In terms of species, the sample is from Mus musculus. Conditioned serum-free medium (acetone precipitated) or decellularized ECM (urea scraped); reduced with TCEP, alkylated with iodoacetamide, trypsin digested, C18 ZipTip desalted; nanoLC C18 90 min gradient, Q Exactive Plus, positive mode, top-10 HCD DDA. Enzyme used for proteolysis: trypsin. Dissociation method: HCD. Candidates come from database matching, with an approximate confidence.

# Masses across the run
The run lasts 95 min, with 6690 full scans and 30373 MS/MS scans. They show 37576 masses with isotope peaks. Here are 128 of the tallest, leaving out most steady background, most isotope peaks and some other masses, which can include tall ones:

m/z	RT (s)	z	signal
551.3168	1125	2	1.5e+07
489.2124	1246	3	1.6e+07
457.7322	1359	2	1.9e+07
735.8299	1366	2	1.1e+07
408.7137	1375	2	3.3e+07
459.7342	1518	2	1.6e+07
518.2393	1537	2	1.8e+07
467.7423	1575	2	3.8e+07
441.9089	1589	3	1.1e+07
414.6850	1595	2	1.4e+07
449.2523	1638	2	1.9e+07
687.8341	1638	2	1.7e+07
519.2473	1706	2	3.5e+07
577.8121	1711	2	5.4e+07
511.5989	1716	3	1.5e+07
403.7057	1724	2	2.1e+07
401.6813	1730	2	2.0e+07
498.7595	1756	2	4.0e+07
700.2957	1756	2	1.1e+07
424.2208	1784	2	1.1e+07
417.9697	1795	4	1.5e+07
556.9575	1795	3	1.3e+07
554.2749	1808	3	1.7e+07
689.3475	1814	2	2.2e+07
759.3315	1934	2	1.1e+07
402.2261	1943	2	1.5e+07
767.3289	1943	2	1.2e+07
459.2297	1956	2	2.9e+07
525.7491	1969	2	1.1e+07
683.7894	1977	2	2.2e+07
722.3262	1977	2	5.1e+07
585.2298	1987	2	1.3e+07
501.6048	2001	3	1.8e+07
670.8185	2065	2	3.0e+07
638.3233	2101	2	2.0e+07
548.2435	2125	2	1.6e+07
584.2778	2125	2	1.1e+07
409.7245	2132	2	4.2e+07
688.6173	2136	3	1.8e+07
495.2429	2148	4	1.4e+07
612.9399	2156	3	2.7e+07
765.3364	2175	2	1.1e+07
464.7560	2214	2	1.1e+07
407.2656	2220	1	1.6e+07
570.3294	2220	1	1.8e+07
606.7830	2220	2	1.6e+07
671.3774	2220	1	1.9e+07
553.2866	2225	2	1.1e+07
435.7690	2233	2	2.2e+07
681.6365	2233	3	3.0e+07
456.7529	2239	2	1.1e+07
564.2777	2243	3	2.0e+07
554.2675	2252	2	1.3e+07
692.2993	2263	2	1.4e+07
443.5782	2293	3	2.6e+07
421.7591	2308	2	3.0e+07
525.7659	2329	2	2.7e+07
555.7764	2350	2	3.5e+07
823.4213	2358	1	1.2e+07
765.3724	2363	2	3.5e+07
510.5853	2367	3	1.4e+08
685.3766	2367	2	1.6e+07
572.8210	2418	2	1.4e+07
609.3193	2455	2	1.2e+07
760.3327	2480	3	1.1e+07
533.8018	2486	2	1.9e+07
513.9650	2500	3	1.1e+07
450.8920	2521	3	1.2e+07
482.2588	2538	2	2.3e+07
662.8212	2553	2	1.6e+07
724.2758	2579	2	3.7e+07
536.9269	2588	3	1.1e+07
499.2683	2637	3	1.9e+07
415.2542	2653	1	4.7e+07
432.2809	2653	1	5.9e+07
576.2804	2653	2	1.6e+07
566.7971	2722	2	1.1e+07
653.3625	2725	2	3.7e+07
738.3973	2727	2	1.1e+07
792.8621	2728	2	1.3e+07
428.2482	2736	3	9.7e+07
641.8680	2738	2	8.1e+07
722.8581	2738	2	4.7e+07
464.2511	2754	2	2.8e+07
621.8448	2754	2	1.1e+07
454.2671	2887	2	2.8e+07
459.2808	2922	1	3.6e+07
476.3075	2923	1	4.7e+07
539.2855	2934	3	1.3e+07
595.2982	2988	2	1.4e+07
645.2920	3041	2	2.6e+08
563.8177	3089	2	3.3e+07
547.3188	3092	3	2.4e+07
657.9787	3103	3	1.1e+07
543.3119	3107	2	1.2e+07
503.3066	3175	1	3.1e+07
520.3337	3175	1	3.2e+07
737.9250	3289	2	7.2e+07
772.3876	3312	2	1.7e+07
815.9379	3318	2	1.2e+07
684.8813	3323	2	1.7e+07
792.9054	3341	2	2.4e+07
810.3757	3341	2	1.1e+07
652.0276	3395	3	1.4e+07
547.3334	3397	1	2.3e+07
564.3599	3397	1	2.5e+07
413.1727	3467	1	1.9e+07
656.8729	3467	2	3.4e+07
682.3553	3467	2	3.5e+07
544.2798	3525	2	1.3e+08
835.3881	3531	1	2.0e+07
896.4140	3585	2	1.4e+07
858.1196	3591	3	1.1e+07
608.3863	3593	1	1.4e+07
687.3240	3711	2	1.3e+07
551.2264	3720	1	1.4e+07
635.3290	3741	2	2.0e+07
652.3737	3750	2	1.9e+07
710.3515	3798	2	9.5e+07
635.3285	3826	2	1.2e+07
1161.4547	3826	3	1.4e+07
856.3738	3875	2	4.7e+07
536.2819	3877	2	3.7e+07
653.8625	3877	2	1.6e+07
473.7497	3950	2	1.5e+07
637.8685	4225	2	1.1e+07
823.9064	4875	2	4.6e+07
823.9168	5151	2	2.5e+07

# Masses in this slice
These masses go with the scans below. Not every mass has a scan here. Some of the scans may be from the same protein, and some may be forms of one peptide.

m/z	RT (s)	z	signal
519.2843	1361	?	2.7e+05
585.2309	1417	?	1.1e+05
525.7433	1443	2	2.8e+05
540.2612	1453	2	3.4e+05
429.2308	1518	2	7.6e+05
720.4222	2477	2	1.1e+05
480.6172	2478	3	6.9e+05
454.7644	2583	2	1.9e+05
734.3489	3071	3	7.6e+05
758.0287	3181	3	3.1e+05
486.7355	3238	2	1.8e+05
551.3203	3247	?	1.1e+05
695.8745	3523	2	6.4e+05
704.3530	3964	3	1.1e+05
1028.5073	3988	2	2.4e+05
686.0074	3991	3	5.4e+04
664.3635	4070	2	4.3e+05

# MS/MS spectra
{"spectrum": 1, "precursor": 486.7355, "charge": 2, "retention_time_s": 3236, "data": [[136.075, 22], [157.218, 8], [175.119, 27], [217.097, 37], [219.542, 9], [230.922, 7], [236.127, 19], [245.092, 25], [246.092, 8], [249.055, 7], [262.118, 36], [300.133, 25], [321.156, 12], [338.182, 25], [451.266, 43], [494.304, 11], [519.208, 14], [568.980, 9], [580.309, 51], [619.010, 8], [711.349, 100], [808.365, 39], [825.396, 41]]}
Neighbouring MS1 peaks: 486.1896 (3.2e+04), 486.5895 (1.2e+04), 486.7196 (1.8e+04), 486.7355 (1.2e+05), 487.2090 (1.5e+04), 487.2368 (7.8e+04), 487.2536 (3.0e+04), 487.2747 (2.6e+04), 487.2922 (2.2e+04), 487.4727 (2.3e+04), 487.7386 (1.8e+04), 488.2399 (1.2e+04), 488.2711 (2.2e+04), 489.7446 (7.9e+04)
What each peak is:
ion	m/z
y_1	175.119
y_2	338.182
y_3	451.266
y_4	580.309
y_5	711.349
y_6	825.396
b_2	262.118
y_2-17	321.156
y_6-17	808.365
b_2-17	245.092
internal NM	246.092
immonium Y	136.075
Best candidate: FNMELYR 99%
From: Netrin-3 (Ntn3, Q9R1A3)

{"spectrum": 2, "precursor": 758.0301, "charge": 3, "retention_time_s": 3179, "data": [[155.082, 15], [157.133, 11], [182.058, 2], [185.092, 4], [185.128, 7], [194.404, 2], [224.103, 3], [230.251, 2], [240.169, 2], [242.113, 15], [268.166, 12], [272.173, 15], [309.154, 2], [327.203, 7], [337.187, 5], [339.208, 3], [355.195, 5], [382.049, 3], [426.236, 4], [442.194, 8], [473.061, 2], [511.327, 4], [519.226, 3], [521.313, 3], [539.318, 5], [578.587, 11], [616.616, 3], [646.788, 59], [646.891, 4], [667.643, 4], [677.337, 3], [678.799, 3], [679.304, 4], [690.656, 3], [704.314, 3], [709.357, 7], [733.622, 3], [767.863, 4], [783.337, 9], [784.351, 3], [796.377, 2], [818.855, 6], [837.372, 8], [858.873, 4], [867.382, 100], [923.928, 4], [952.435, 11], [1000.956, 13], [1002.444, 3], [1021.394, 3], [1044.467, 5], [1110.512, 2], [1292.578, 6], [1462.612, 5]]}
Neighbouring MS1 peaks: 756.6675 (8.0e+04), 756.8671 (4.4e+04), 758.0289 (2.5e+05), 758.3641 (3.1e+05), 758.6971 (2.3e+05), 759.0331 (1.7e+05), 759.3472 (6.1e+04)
What each peak is:
ion	m/z
y_2	272.173
y_10	1292.578
y_10^2+	646.788
y_13^2+	783.337
y_14^2+	818.855
y_15^2+	867.382
y_16^2+	923.928
y_17^2+	952.435
y_18^3+	667.643
y_19^2+	1044.467
b_2	185.128
b_5	426.236
b_6	539.318
b_19^2+	1000.956
y_15-17^2+	858.873
b_6-18	521.313
a_2	157.133
a_6	511.327
internal PG	155.082
internal SP	185.092
internal SPG-18	224.103
internal SPG	242.113
internal PGL	268.166
internal LSPG	355.195
internal PASAD	442.194
Best candidate: ALSPGLPASADPC(cam)YDEAREPR 90%
From: Netrin-3 (Ntn3, Q9R1A3)

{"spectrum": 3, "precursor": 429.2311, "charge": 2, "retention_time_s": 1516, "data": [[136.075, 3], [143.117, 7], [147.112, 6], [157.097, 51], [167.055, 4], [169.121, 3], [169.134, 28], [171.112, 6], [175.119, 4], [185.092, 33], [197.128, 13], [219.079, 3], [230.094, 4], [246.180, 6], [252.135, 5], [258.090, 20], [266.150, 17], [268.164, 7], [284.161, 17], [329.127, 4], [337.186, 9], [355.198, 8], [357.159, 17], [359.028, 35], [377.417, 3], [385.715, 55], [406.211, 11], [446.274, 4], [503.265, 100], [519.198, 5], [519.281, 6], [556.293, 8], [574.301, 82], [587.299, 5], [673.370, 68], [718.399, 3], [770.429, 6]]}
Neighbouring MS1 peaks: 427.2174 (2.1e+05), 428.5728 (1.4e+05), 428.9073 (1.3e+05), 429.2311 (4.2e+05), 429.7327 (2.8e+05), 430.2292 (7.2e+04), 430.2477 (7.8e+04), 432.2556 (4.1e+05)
What each peak is:
ion	m/z
y_1	147.112
y_2	246.180
y_3	406.211
y_4	503.265
y_4^2+	252.135
y_5	574.301
y_6	673.370
y_6^2+	337.186
y_7	770.429
y_7^2+	385.715
b_2	185.092
b_3	284.161
b_4	355.198
b_3-18	266.150
a_2	157.097
internal VA-28	143.117
internal PV-28	169.134
internal VA	171.112
internal PV	197.128
internal PC(cam)-28	230.094
internal PC(cam)	258.090
internal PVA	268.164
internal APC(cam)	329.127
internal PC(cam)V	357.159
Best candidate: SPVAPC(cam)VK 99%
From: Netrin-3 (Ntn3, Q9R1A3)

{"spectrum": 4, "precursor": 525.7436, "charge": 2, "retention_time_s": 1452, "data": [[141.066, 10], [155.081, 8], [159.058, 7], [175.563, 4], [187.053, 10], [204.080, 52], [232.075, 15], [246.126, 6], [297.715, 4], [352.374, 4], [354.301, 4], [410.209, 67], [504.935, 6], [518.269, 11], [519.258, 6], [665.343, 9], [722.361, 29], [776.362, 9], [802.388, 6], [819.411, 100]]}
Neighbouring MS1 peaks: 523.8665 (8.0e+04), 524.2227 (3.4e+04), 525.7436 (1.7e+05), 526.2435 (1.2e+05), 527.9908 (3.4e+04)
What each peak is:
ion	m/z
y_4	518.269
y_5	665.343
y_6	722.361
y_7	819.411
y_7^2+	410.209
b_2	232.075
y_7-17	802.388
a_2	204.080
internal PG	155.081
Best candidate: C(cam)APGFQQSR 99%
From: Netrin-3 (Ntn3, Q9R1A3)

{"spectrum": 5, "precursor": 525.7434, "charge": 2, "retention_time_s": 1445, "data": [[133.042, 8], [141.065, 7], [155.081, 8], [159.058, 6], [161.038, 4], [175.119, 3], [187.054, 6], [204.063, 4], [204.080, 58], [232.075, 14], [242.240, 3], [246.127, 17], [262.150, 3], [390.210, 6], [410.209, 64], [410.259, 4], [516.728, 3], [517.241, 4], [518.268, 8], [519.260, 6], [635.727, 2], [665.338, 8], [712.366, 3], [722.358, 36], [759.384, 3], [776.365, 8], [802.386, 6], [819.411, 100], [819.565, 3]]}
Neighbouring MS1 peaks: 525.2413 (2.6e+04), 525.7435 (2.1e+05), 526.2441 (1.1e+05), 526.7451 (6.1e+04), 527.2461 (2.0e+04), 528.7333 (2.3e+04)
The same precursor as scan 4 and at about the same time. The peaks in common include scan 4's b_2, y_4, y_5, y_6, y_7 and y_7^2+.
What each peak is:
ion	m/z
y_1	175.119
y_2	262.150
y_3	390.210
y_4	518.268
y_5	665.338
y_6	722.358
y_7	819.411
y_7^2+	410.209
b_2	232.075
y_7-17	802.386
a_1	133.042
a_2	204.080
internal PG	155.081
Best candidate: C(cam)APGFQQSR 99%
From: Netrin-3 (Ntn3, Q9R1A3)

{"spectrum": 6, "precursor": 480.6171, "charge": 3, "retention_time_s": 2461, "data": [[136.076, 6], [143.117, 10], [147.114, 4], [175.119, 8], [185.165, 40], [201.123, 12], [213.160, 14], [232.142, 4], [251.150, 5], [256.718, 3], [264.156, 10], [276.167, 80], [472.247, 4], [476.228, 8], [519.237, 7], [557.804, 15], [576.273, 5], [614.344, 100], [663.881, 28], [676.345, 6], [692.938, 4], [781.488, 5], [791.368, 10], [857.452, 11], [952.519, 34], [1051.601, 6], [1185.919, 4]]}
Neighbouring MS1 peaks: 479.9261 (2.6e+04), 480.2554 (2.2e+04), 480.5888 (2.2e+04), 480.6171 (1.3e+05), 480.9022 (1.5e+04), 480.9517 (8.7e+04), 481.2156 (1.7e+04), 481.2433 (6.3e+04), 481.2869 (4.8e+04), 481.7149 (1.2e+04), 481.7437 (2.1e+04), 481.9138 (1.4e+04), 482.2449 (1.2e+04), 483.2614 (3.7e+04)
What each peak is:
ion	m/z
y_1	175.119
y_2	276.167
y_5	576.273
y_8	857.452
y_10^2+	557.804
y_11^2+	614.344
y_12^2+	663.881
b_2	213.160
a_2	185.165
Best candidate: IVLTRPAIQGDTR 99%
From: Netrin-3 (Ntn3, Q9R1A3)

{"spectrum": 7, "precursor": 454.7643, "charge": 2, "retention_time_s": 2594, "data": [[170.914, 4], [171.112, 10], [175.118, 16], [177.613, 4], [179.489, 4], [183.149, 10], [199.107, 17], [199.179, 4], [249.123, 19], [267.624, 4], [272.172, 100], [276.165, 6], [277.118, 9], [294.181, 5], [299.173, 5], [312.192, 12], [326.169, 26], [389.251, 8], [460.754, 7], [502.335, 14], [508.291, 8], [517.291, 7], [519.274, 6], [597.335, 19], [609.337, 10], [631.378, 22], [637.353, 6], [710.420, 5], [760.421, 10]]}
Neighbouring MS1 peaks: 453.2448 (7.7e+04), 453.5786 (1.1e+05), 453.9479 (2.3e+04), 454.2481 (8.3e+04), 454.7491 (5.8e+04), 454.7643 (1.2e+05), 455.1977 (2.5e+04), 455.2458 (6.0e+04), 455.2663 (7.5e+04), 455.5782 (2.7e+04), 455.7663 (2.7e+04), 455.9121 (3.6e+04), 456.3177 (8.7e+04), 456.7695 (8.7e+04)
What each peak is:
ion	m/z
y_1	175.118
y_2	272.172
y_5	597.335
y_5^2+	299.173
y_6	710.420
b_2	199.107
b_3	312.192
b_6	637.353
b_3-18	294.181
a_2	171.112
internal PID	326.169
Best candidate: TPLPIDPR 95%
From: Peroxidasin homolog (Pxdn, Q3UQ28)

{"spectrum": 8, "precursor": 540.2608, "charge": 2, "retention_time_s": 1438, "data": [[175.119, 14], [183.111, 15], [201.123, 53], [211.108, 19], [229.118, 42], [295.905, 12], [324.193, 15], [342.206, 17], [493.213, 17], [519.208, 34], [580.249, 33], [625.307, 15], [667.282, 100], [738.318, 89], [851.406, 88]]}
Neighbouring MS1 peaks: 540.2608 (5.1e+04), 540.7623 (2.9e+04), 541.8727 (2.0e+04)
What each peak is:
ion	m/z
y_1	175.119
y_4	493.213
y_5	580.249
y_6	667.282
y_7	738.318
y_8	851.406
b_2	229.118
b_2-18	211.108
b_3-18	324.193
a_2	201.123
Best candidate: EVLASSTC(cam)GR 99%
From: Netrin-3 (Ntn3, Q9R1A3)

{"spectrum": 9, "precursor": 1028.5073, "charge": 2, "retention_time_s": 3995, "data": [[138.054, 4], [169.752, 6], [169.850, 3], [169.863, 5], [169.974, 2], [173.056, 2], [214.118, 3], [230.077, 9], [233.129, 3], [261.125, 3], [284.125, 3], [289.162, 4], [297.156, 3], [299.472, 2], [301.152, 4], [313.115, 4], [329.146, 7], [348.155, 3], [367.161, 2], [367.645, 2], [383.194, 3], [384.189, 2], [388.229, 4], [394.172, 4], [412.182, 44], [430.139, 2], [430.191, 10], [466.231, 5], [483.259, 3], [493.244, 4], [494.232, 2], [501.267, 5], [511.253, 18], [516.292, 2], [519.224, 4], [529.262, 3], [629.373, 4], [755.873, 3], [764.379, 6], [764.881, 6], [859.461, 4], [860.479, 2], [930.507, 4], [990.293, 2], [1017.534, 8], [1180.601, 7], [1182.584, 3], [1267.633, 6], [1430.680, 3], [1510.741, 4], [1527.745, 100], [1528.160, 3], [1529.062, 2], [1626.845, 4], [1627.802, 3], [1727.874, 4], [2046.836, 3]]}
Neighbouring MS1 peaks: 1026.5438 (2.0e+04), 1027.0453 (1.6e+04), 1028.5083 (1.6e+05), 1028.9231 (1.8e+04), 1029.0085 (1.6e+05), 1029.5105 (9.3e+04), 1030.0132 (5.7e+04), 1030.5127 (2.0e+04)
What each peak is:
ion	m/z
y_3	289.162
y_4	388.229
y_5	516.292
y_6	629.373
y_8	859.461
y_9	930.507
y_10	1017.534
y_11	1180.601
y_12	1267.633
y_13	1430.680
y_14	1527.745
y_14^2+	764.379
y_16	1727.874
b_2	173.056
b_3	230.077
b_4	329.146
b_5	430.191
b_6	529.262
y_14-17	1510.741
y_14-17^2+	755.873
b_5-18	412.182
b_6-18	511.253
a_4	301.152
a_6	501.267
internal GGV	214.118
internal PY-28	233.129
internal PY	261.125
internal PYS	348.155
y_14^2+ isotope	764.881
Best candidate: DGGVTVPYSYSATELQVGGR 99%
From: Netrin-3 (Ntn3, Q9R1A3)

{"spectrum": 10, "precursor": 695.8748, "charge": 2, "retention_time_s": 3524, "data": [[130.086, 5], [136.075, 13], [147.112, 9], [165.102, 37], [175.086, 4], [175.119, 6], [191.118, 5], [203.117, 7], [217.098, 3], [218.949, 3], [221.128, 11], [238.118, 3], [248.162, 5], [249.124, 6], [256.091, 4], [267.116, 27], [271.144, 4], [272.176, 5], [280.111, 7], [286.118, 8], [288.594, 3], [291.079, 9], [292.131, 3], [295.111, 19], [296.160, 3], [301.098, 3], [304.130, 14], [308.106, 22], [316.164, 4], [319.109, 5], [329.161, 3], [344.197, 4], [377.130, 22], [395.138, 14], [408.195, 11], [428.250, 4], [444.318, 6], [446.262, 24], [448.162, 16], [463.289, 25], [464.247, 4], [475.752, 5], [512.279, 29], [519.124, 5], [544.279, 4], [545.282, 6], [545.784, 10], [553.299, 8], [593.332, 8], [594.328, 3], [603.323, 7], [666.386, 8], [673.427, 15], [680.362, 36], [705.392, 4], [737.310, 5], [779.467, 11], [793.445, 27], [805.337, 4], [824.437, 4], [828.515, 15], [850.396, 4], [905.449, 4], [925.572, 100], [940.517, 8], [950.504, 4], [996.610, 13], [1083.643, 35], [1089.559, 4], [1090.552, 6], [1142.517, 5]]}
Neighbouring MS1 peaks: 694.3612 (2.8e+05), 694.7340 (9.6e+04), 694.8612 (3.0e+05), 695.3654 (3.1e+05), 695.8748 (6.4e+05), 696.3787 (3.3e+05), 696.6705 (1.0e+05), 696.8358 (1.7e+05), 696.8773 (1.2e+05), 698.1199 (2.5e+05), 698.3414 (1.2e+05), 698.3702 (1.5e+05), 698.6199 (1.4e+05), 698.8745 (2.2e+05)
What each peak is:
ion	m/z
y_1	147.112
y_4	444.318
y_8	828.515
y_9	925.572
y_9^2+	463.289
y_10	996.610
y_11	1083.643
b_2	308.106
b_3	395.138
y_1-17	130.086
b_3-18	377.130
b_4-18	448.162
a_2	280.111
internal PPT	296.160
internal C(cam)SA-18	301.098
internal C(cam)SA	319.109
internal PPTSVA	553.299
Best candidate: FC(cam)SAPPTSVALLK 99%
From: Netrin-3 (Ntn3, Q9R1A3)

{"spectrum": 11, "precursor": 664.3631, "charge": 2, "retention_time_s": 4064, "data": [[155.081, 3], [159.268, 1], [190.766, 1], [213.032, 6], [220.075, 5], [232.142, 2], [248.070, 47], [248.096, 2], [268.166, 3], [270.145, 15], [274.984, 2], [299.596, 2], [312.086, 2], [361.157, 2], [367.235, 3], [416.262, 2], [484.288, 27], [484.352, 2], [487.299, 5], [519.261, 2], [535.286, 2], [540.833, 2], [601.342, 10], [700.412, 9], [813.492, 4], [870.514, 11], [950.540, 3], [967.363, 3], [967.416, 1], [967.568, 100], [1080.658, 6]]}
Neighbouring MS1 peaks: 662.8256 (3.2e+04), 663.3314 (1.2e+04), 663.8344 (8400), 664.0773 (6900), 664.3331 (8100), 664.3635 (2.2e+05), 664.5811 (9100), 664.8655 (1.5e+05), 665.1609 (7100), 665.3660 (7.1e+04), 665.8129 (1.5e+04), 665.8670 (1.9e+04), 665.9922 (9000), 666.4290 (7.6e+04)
What each peak is:
ion	m/z
y_2	232.142
y_4	416.262
y_5	487.299
y_6	601.342
y_7	700.412
y_8	813.492
y_9	870.514
y_10	967.568
y_10^2+	484.288
y_11	1080.658
y_11^2+	540.833
b_2	248.070
b_3	361.157
y_10-17	950.540
a_2	220.075
internal PG	155.081
internal IPG	268.166
internal PGLV	367.235
Best candidate: SC(cam)IPGLVNAALGR 99%
From: Netrin-3 (Ntn3, Q9R1A3)

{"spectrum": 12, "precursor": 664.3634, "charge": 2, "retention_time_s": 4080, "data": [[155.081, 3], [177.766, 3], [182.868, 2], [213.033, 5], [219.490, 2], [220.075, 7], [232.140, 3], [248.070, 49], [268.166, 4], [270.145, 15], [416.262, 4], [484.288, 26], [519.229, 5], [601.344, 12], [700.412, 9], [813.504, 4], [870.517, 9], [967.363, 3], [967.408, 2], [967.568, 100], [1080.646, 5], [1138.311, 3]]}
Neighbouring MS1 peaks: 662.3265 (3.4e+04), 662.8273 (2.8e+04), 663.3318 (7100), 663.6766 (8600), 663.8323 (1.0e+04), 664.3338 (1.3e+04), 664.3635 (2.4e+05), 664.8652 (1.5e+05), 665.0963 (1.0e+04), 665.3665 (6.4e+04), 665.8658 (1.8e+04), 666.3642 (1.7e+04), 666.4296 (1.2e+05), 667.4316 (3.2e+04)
Same precursor as scan 11 and at about the same time. The peaks in common include that scan's y_4, y_6, y_7, y_8, y_9, y_10, y_10^2+ and y_11.
What each peak is:
ion	m/z
y_2	232.140
y_4	416.262
y_6	601.344
y_7	700.412
y_8	813.504
y_9	870.517
y_10	967.568
y_10^2+	484.288
y_11	1080.646
b_2	248.070
a_2	220.075
internal PG	155.081
internal IPG	268.166
Best candidate: SC(cam)IPGLVNAALGR 99%
From: Netrin-3 (Ntn3, Q9R1A3)

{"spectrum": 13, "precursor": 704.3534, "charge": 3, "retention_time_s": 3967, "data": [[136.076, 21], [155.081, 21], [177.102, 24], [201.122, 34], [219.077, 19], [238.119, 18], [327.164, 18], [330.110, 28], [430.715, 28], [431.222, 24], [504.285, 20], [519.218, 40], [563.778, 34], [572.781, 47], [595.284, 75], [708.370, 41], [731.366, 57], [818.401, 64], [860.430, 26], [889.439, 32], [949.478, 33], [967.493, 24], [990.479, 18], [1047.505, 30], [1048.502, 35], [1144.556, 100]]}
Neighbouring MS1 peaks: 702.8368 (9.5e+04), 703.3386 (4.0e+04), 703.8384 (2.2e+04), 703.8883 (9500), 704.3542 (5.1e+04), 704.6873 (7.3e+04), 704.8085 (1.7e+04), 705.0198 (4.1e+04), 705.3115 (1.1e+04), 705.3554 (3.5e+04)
What each peak is:
ion	m/z
y_5	731.366
y_6	818.401
y_7	889.439
y_8	990.479
y_9	1047.505
y_10	1144.556
y_10^2+	572.781
b_6	595.284
b_7	708.370
b_10	967.493
y_10-18^2+	563.778
b_10-18	949.478
internal PG	155.081
internal APGT	327.164
y_9 isotope	1048.502
Best candidate: AHSADLLTSAPGTASPLC(cam)WR 90%
From: Netrin-3 (Ntn3, Q9R1A3)

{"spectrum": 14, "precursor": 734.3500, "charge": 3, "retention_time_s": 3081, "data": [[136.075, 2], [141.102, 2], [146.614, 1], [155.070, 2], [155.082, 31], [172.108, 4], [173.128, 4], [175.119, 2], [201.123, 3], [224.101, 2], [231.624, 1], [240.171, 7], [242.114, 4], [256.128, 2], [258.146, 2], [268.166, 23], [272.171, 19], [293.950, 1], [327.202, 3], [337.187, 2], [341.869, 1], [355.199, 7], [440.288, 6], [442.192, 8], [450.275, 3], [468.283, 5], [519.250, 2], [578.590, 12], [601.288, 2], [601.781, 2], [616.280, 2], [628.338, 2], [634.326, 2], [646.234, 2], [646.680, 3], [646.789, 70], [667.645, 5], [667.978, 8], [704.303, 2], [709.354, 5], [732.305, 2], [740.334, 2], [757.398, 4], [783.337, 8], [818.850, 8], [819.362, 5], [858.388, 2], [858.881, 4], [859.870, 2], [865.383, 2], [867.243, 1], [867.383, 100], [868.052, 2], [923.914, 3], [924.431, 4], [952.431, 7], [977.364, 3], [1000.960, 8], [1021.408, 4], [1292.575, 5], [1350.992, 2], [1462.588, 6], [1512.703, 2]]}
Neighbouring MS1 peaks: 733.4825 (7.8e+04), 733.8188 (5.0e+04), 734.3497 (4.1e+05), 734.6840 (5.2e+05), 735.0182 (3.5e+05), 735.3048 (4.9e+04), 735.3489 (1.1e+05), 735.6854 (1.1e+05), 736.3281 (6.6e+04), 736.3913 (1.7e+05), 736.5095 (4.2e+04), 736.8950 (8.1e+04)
Against scan 2, this peptide measures about 71.04 Da lighter. The peaks in common include scan 2's y_10, y_10^2+, y_13^2+, y_14^2+, y_15^2+, y_16^2+, y_17^2+ and y_18^3+. Shifted by that mass: that scan's b_5 to 355.199 (b_4 here), b_6 to 468.283 (b_5 here).
What each peak is:
ion	m/z
y_1	175.119
y_2	272.171
y_6	757.398
y_10	1292.575
y_10^2+	646.789
y_11^2+	704.303
y_13^2+	783.337
y_14^2+	818.850
y_15^2+	867.383
y_16^2+	923.914
y_17^2+	952.431
y_18^2+	1000.960
y_18^3+	667.645
b_2	201.123
b_4	355.199
b_5	468.283
y_15-18^2+	858.388
b_4-18	337.187
b_5-18	450.275
a_2	173.128
a_4	327.202
a_5	440.288
internal PG	155.082
internal SPG	242.114
internal PAS	256.128
internal PGL	268.166
internal PASAD	442.192
immonium Y	136.075
y_18^3+ isotope	667.978
Best candidate: LSPGLPASADPC(cam)YDEAREPR 99%
From: Netrin-3 (Ntn3, Q9R1A3)

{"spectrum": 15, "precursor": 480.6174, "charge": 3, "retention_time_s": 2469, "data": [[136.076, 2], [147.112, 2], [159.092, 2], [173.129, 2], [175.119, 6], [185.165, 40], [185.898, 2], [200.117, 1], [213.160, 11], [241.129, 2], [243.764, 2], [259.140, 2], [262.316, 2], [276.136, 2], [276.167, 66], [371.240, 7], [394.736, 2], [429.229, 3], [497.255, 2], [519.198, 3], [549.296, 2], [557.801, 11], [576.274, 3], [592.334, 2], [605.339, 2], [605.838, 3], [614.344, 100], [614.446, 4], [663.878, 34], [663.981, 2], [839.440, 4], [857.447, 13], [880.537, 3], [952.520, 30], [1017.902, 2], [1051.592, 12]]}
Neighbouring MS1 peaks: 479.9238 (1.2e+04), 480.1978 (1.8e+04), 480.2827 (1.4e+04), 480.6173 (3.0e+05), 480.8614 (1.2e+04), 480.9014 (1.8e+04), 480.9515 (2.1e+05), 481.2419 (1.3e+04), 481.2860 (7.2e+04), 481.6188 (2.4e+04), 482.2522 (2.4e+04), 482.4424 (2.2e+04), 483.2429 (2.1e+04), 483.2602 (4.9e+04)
The same precursor as scan 6 and at about the same time. Shared peaks include scan 6's b_2, y_1, y_2, y_5, y_8, y_10^2+, y_11^2+ and y_12^2+.
What each peak is:
ion	m/z
y_1	175.119
y_2	276.167
y_5	576.274
y_8	857.447
y_8^2+	429.229
y_10^2+	557.801
y_11^2+	614.344
y_12^2+	663.878
b_2	213.160
y_2-17	259.140
y_8-18	839.440
y_11-18^2+	605.339
a_2	185.165
internal LTR	371.240
y_11-18^2+ isotope	605.838
Best candidate: IVLTRPAIQGDTR 99%
From: Netrin-3 (Ntn3, Q9R1A3)

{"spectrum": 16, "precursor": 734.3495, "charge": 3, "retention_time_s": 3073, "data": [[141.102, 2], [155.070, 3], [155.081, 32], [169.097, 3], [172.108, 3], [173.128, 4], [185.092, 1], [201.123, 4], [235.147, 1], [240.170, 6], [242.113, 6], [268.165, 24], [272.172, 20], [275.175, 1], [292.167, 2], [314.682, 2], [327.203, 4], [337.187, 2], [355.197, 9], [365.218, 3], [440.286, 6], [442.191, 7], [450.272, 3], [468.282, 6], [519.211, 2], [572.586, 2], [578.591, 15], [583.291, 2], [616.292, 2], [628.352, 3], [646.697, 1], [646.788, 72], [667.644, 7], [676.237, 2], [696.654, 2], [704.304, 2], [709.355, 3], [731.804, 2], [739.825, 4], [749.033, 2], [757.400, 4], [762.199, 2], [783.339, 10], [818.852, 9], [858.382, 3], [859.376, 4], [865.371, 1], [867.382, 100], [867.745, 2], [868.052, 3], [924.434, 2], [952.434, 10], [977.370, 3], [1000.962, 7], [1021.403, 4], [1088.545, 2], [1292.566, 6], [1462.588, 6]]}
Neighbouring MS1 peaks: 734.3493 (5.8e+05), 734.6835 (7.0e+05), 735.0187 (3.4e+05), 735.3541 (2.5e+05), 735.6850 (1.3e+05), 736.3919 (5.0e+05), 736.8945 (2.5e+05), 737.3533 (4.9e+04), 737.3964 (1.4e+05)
The same precursor as scan 14 and at about the same time. Recurring here: scan 14's y_10^2+, y_11^2+, y_13^2+, y_14^2+, y_15^2+, y_17^2+, y_18^2+ and y_18^3+.
What each peak is:
ion	m/z
y_2	272.172
y_5	628.352
y_5^2+	314.682
y_6	757.400
y_10	1292.566
y_10^2+	646.788
y_11^2+	704.304
y_12^2+	739.825
y_13^2+	783.339
y_14^2+	818.852
y_15^2+	867.382
y_17^2+	952.434
y_18^2+	1000.962
y_18^3+	667.644
y_19^3+	696.654
b_2	201.123
b_4	355.197
b_5	468.282
y_15-18^2+	858.382
b_4-18	337.187
b_5-18	450.272
a_2	173.128
a_4	327.203
a_5	440.286
internal PA-28	141.102
internal PG	155.081
internal PA	169.097
internal SP	185.092
internal SPG	242.113
internal PGL	268.165
internal PGLP	365.218
internal PASAD	442.191
Best candidate: LSPGLPASADPC(cam)YDEAREPR 99%
From: Netrin-3 (Ntn3, Q9R1A3)

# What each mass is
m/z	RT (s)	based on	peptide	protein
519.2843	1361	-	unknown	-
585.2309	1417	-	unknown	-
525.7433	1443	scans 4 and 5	C(cam)APGFQQSR	Ntn3
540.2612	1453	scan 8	EVLASSTC(cam)GR	Ntn3
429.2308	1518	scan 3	SPVAPC(cam)VK	Ntn3
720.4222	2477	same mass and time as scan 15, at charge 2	IVLTRPAIQGDTR	Ntn3
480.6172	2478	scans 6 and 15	IVLTRPAIQGDTR	Ntn3
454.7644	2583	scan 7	TPLPIDPR	Pxdn
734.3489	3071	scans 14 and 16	LSPGLPASADPC(cam)YDEAREPR	Ntn3
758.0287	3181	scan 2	ALSPGLPASADPC(cam)YDEAREPR	Ntn3
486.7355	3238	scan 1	FNMELYR	Ntn3
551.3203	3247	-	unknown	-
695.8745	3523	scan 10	FC(cam)SAPPTSVALLK	Ntn3
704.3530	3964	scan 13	AHSADLLTSAPGTASPLC(cam)WR	Ntn3
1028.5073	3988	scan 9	DGGVTVPYSYSATELQVGGR	Ntn3
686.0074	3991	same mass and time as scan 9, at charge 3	DGGVTVPYSYSATELQVGGR	Ntn3
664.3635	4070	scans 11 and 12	SC(cam)IPGLVNAALGR	Ntn3

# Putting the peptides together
- Scans 1, 2, 3, 4, 5, 6, 8, 9, 10, 11, 12, 13, 14, 15 and 16: 11 peptides of Netrin-3 (Ntn3, Q9R1A3). These scans cover residues 18-61, 75-94, 124-136, 222-254, 322-328 and 407-423 of its 580 residues.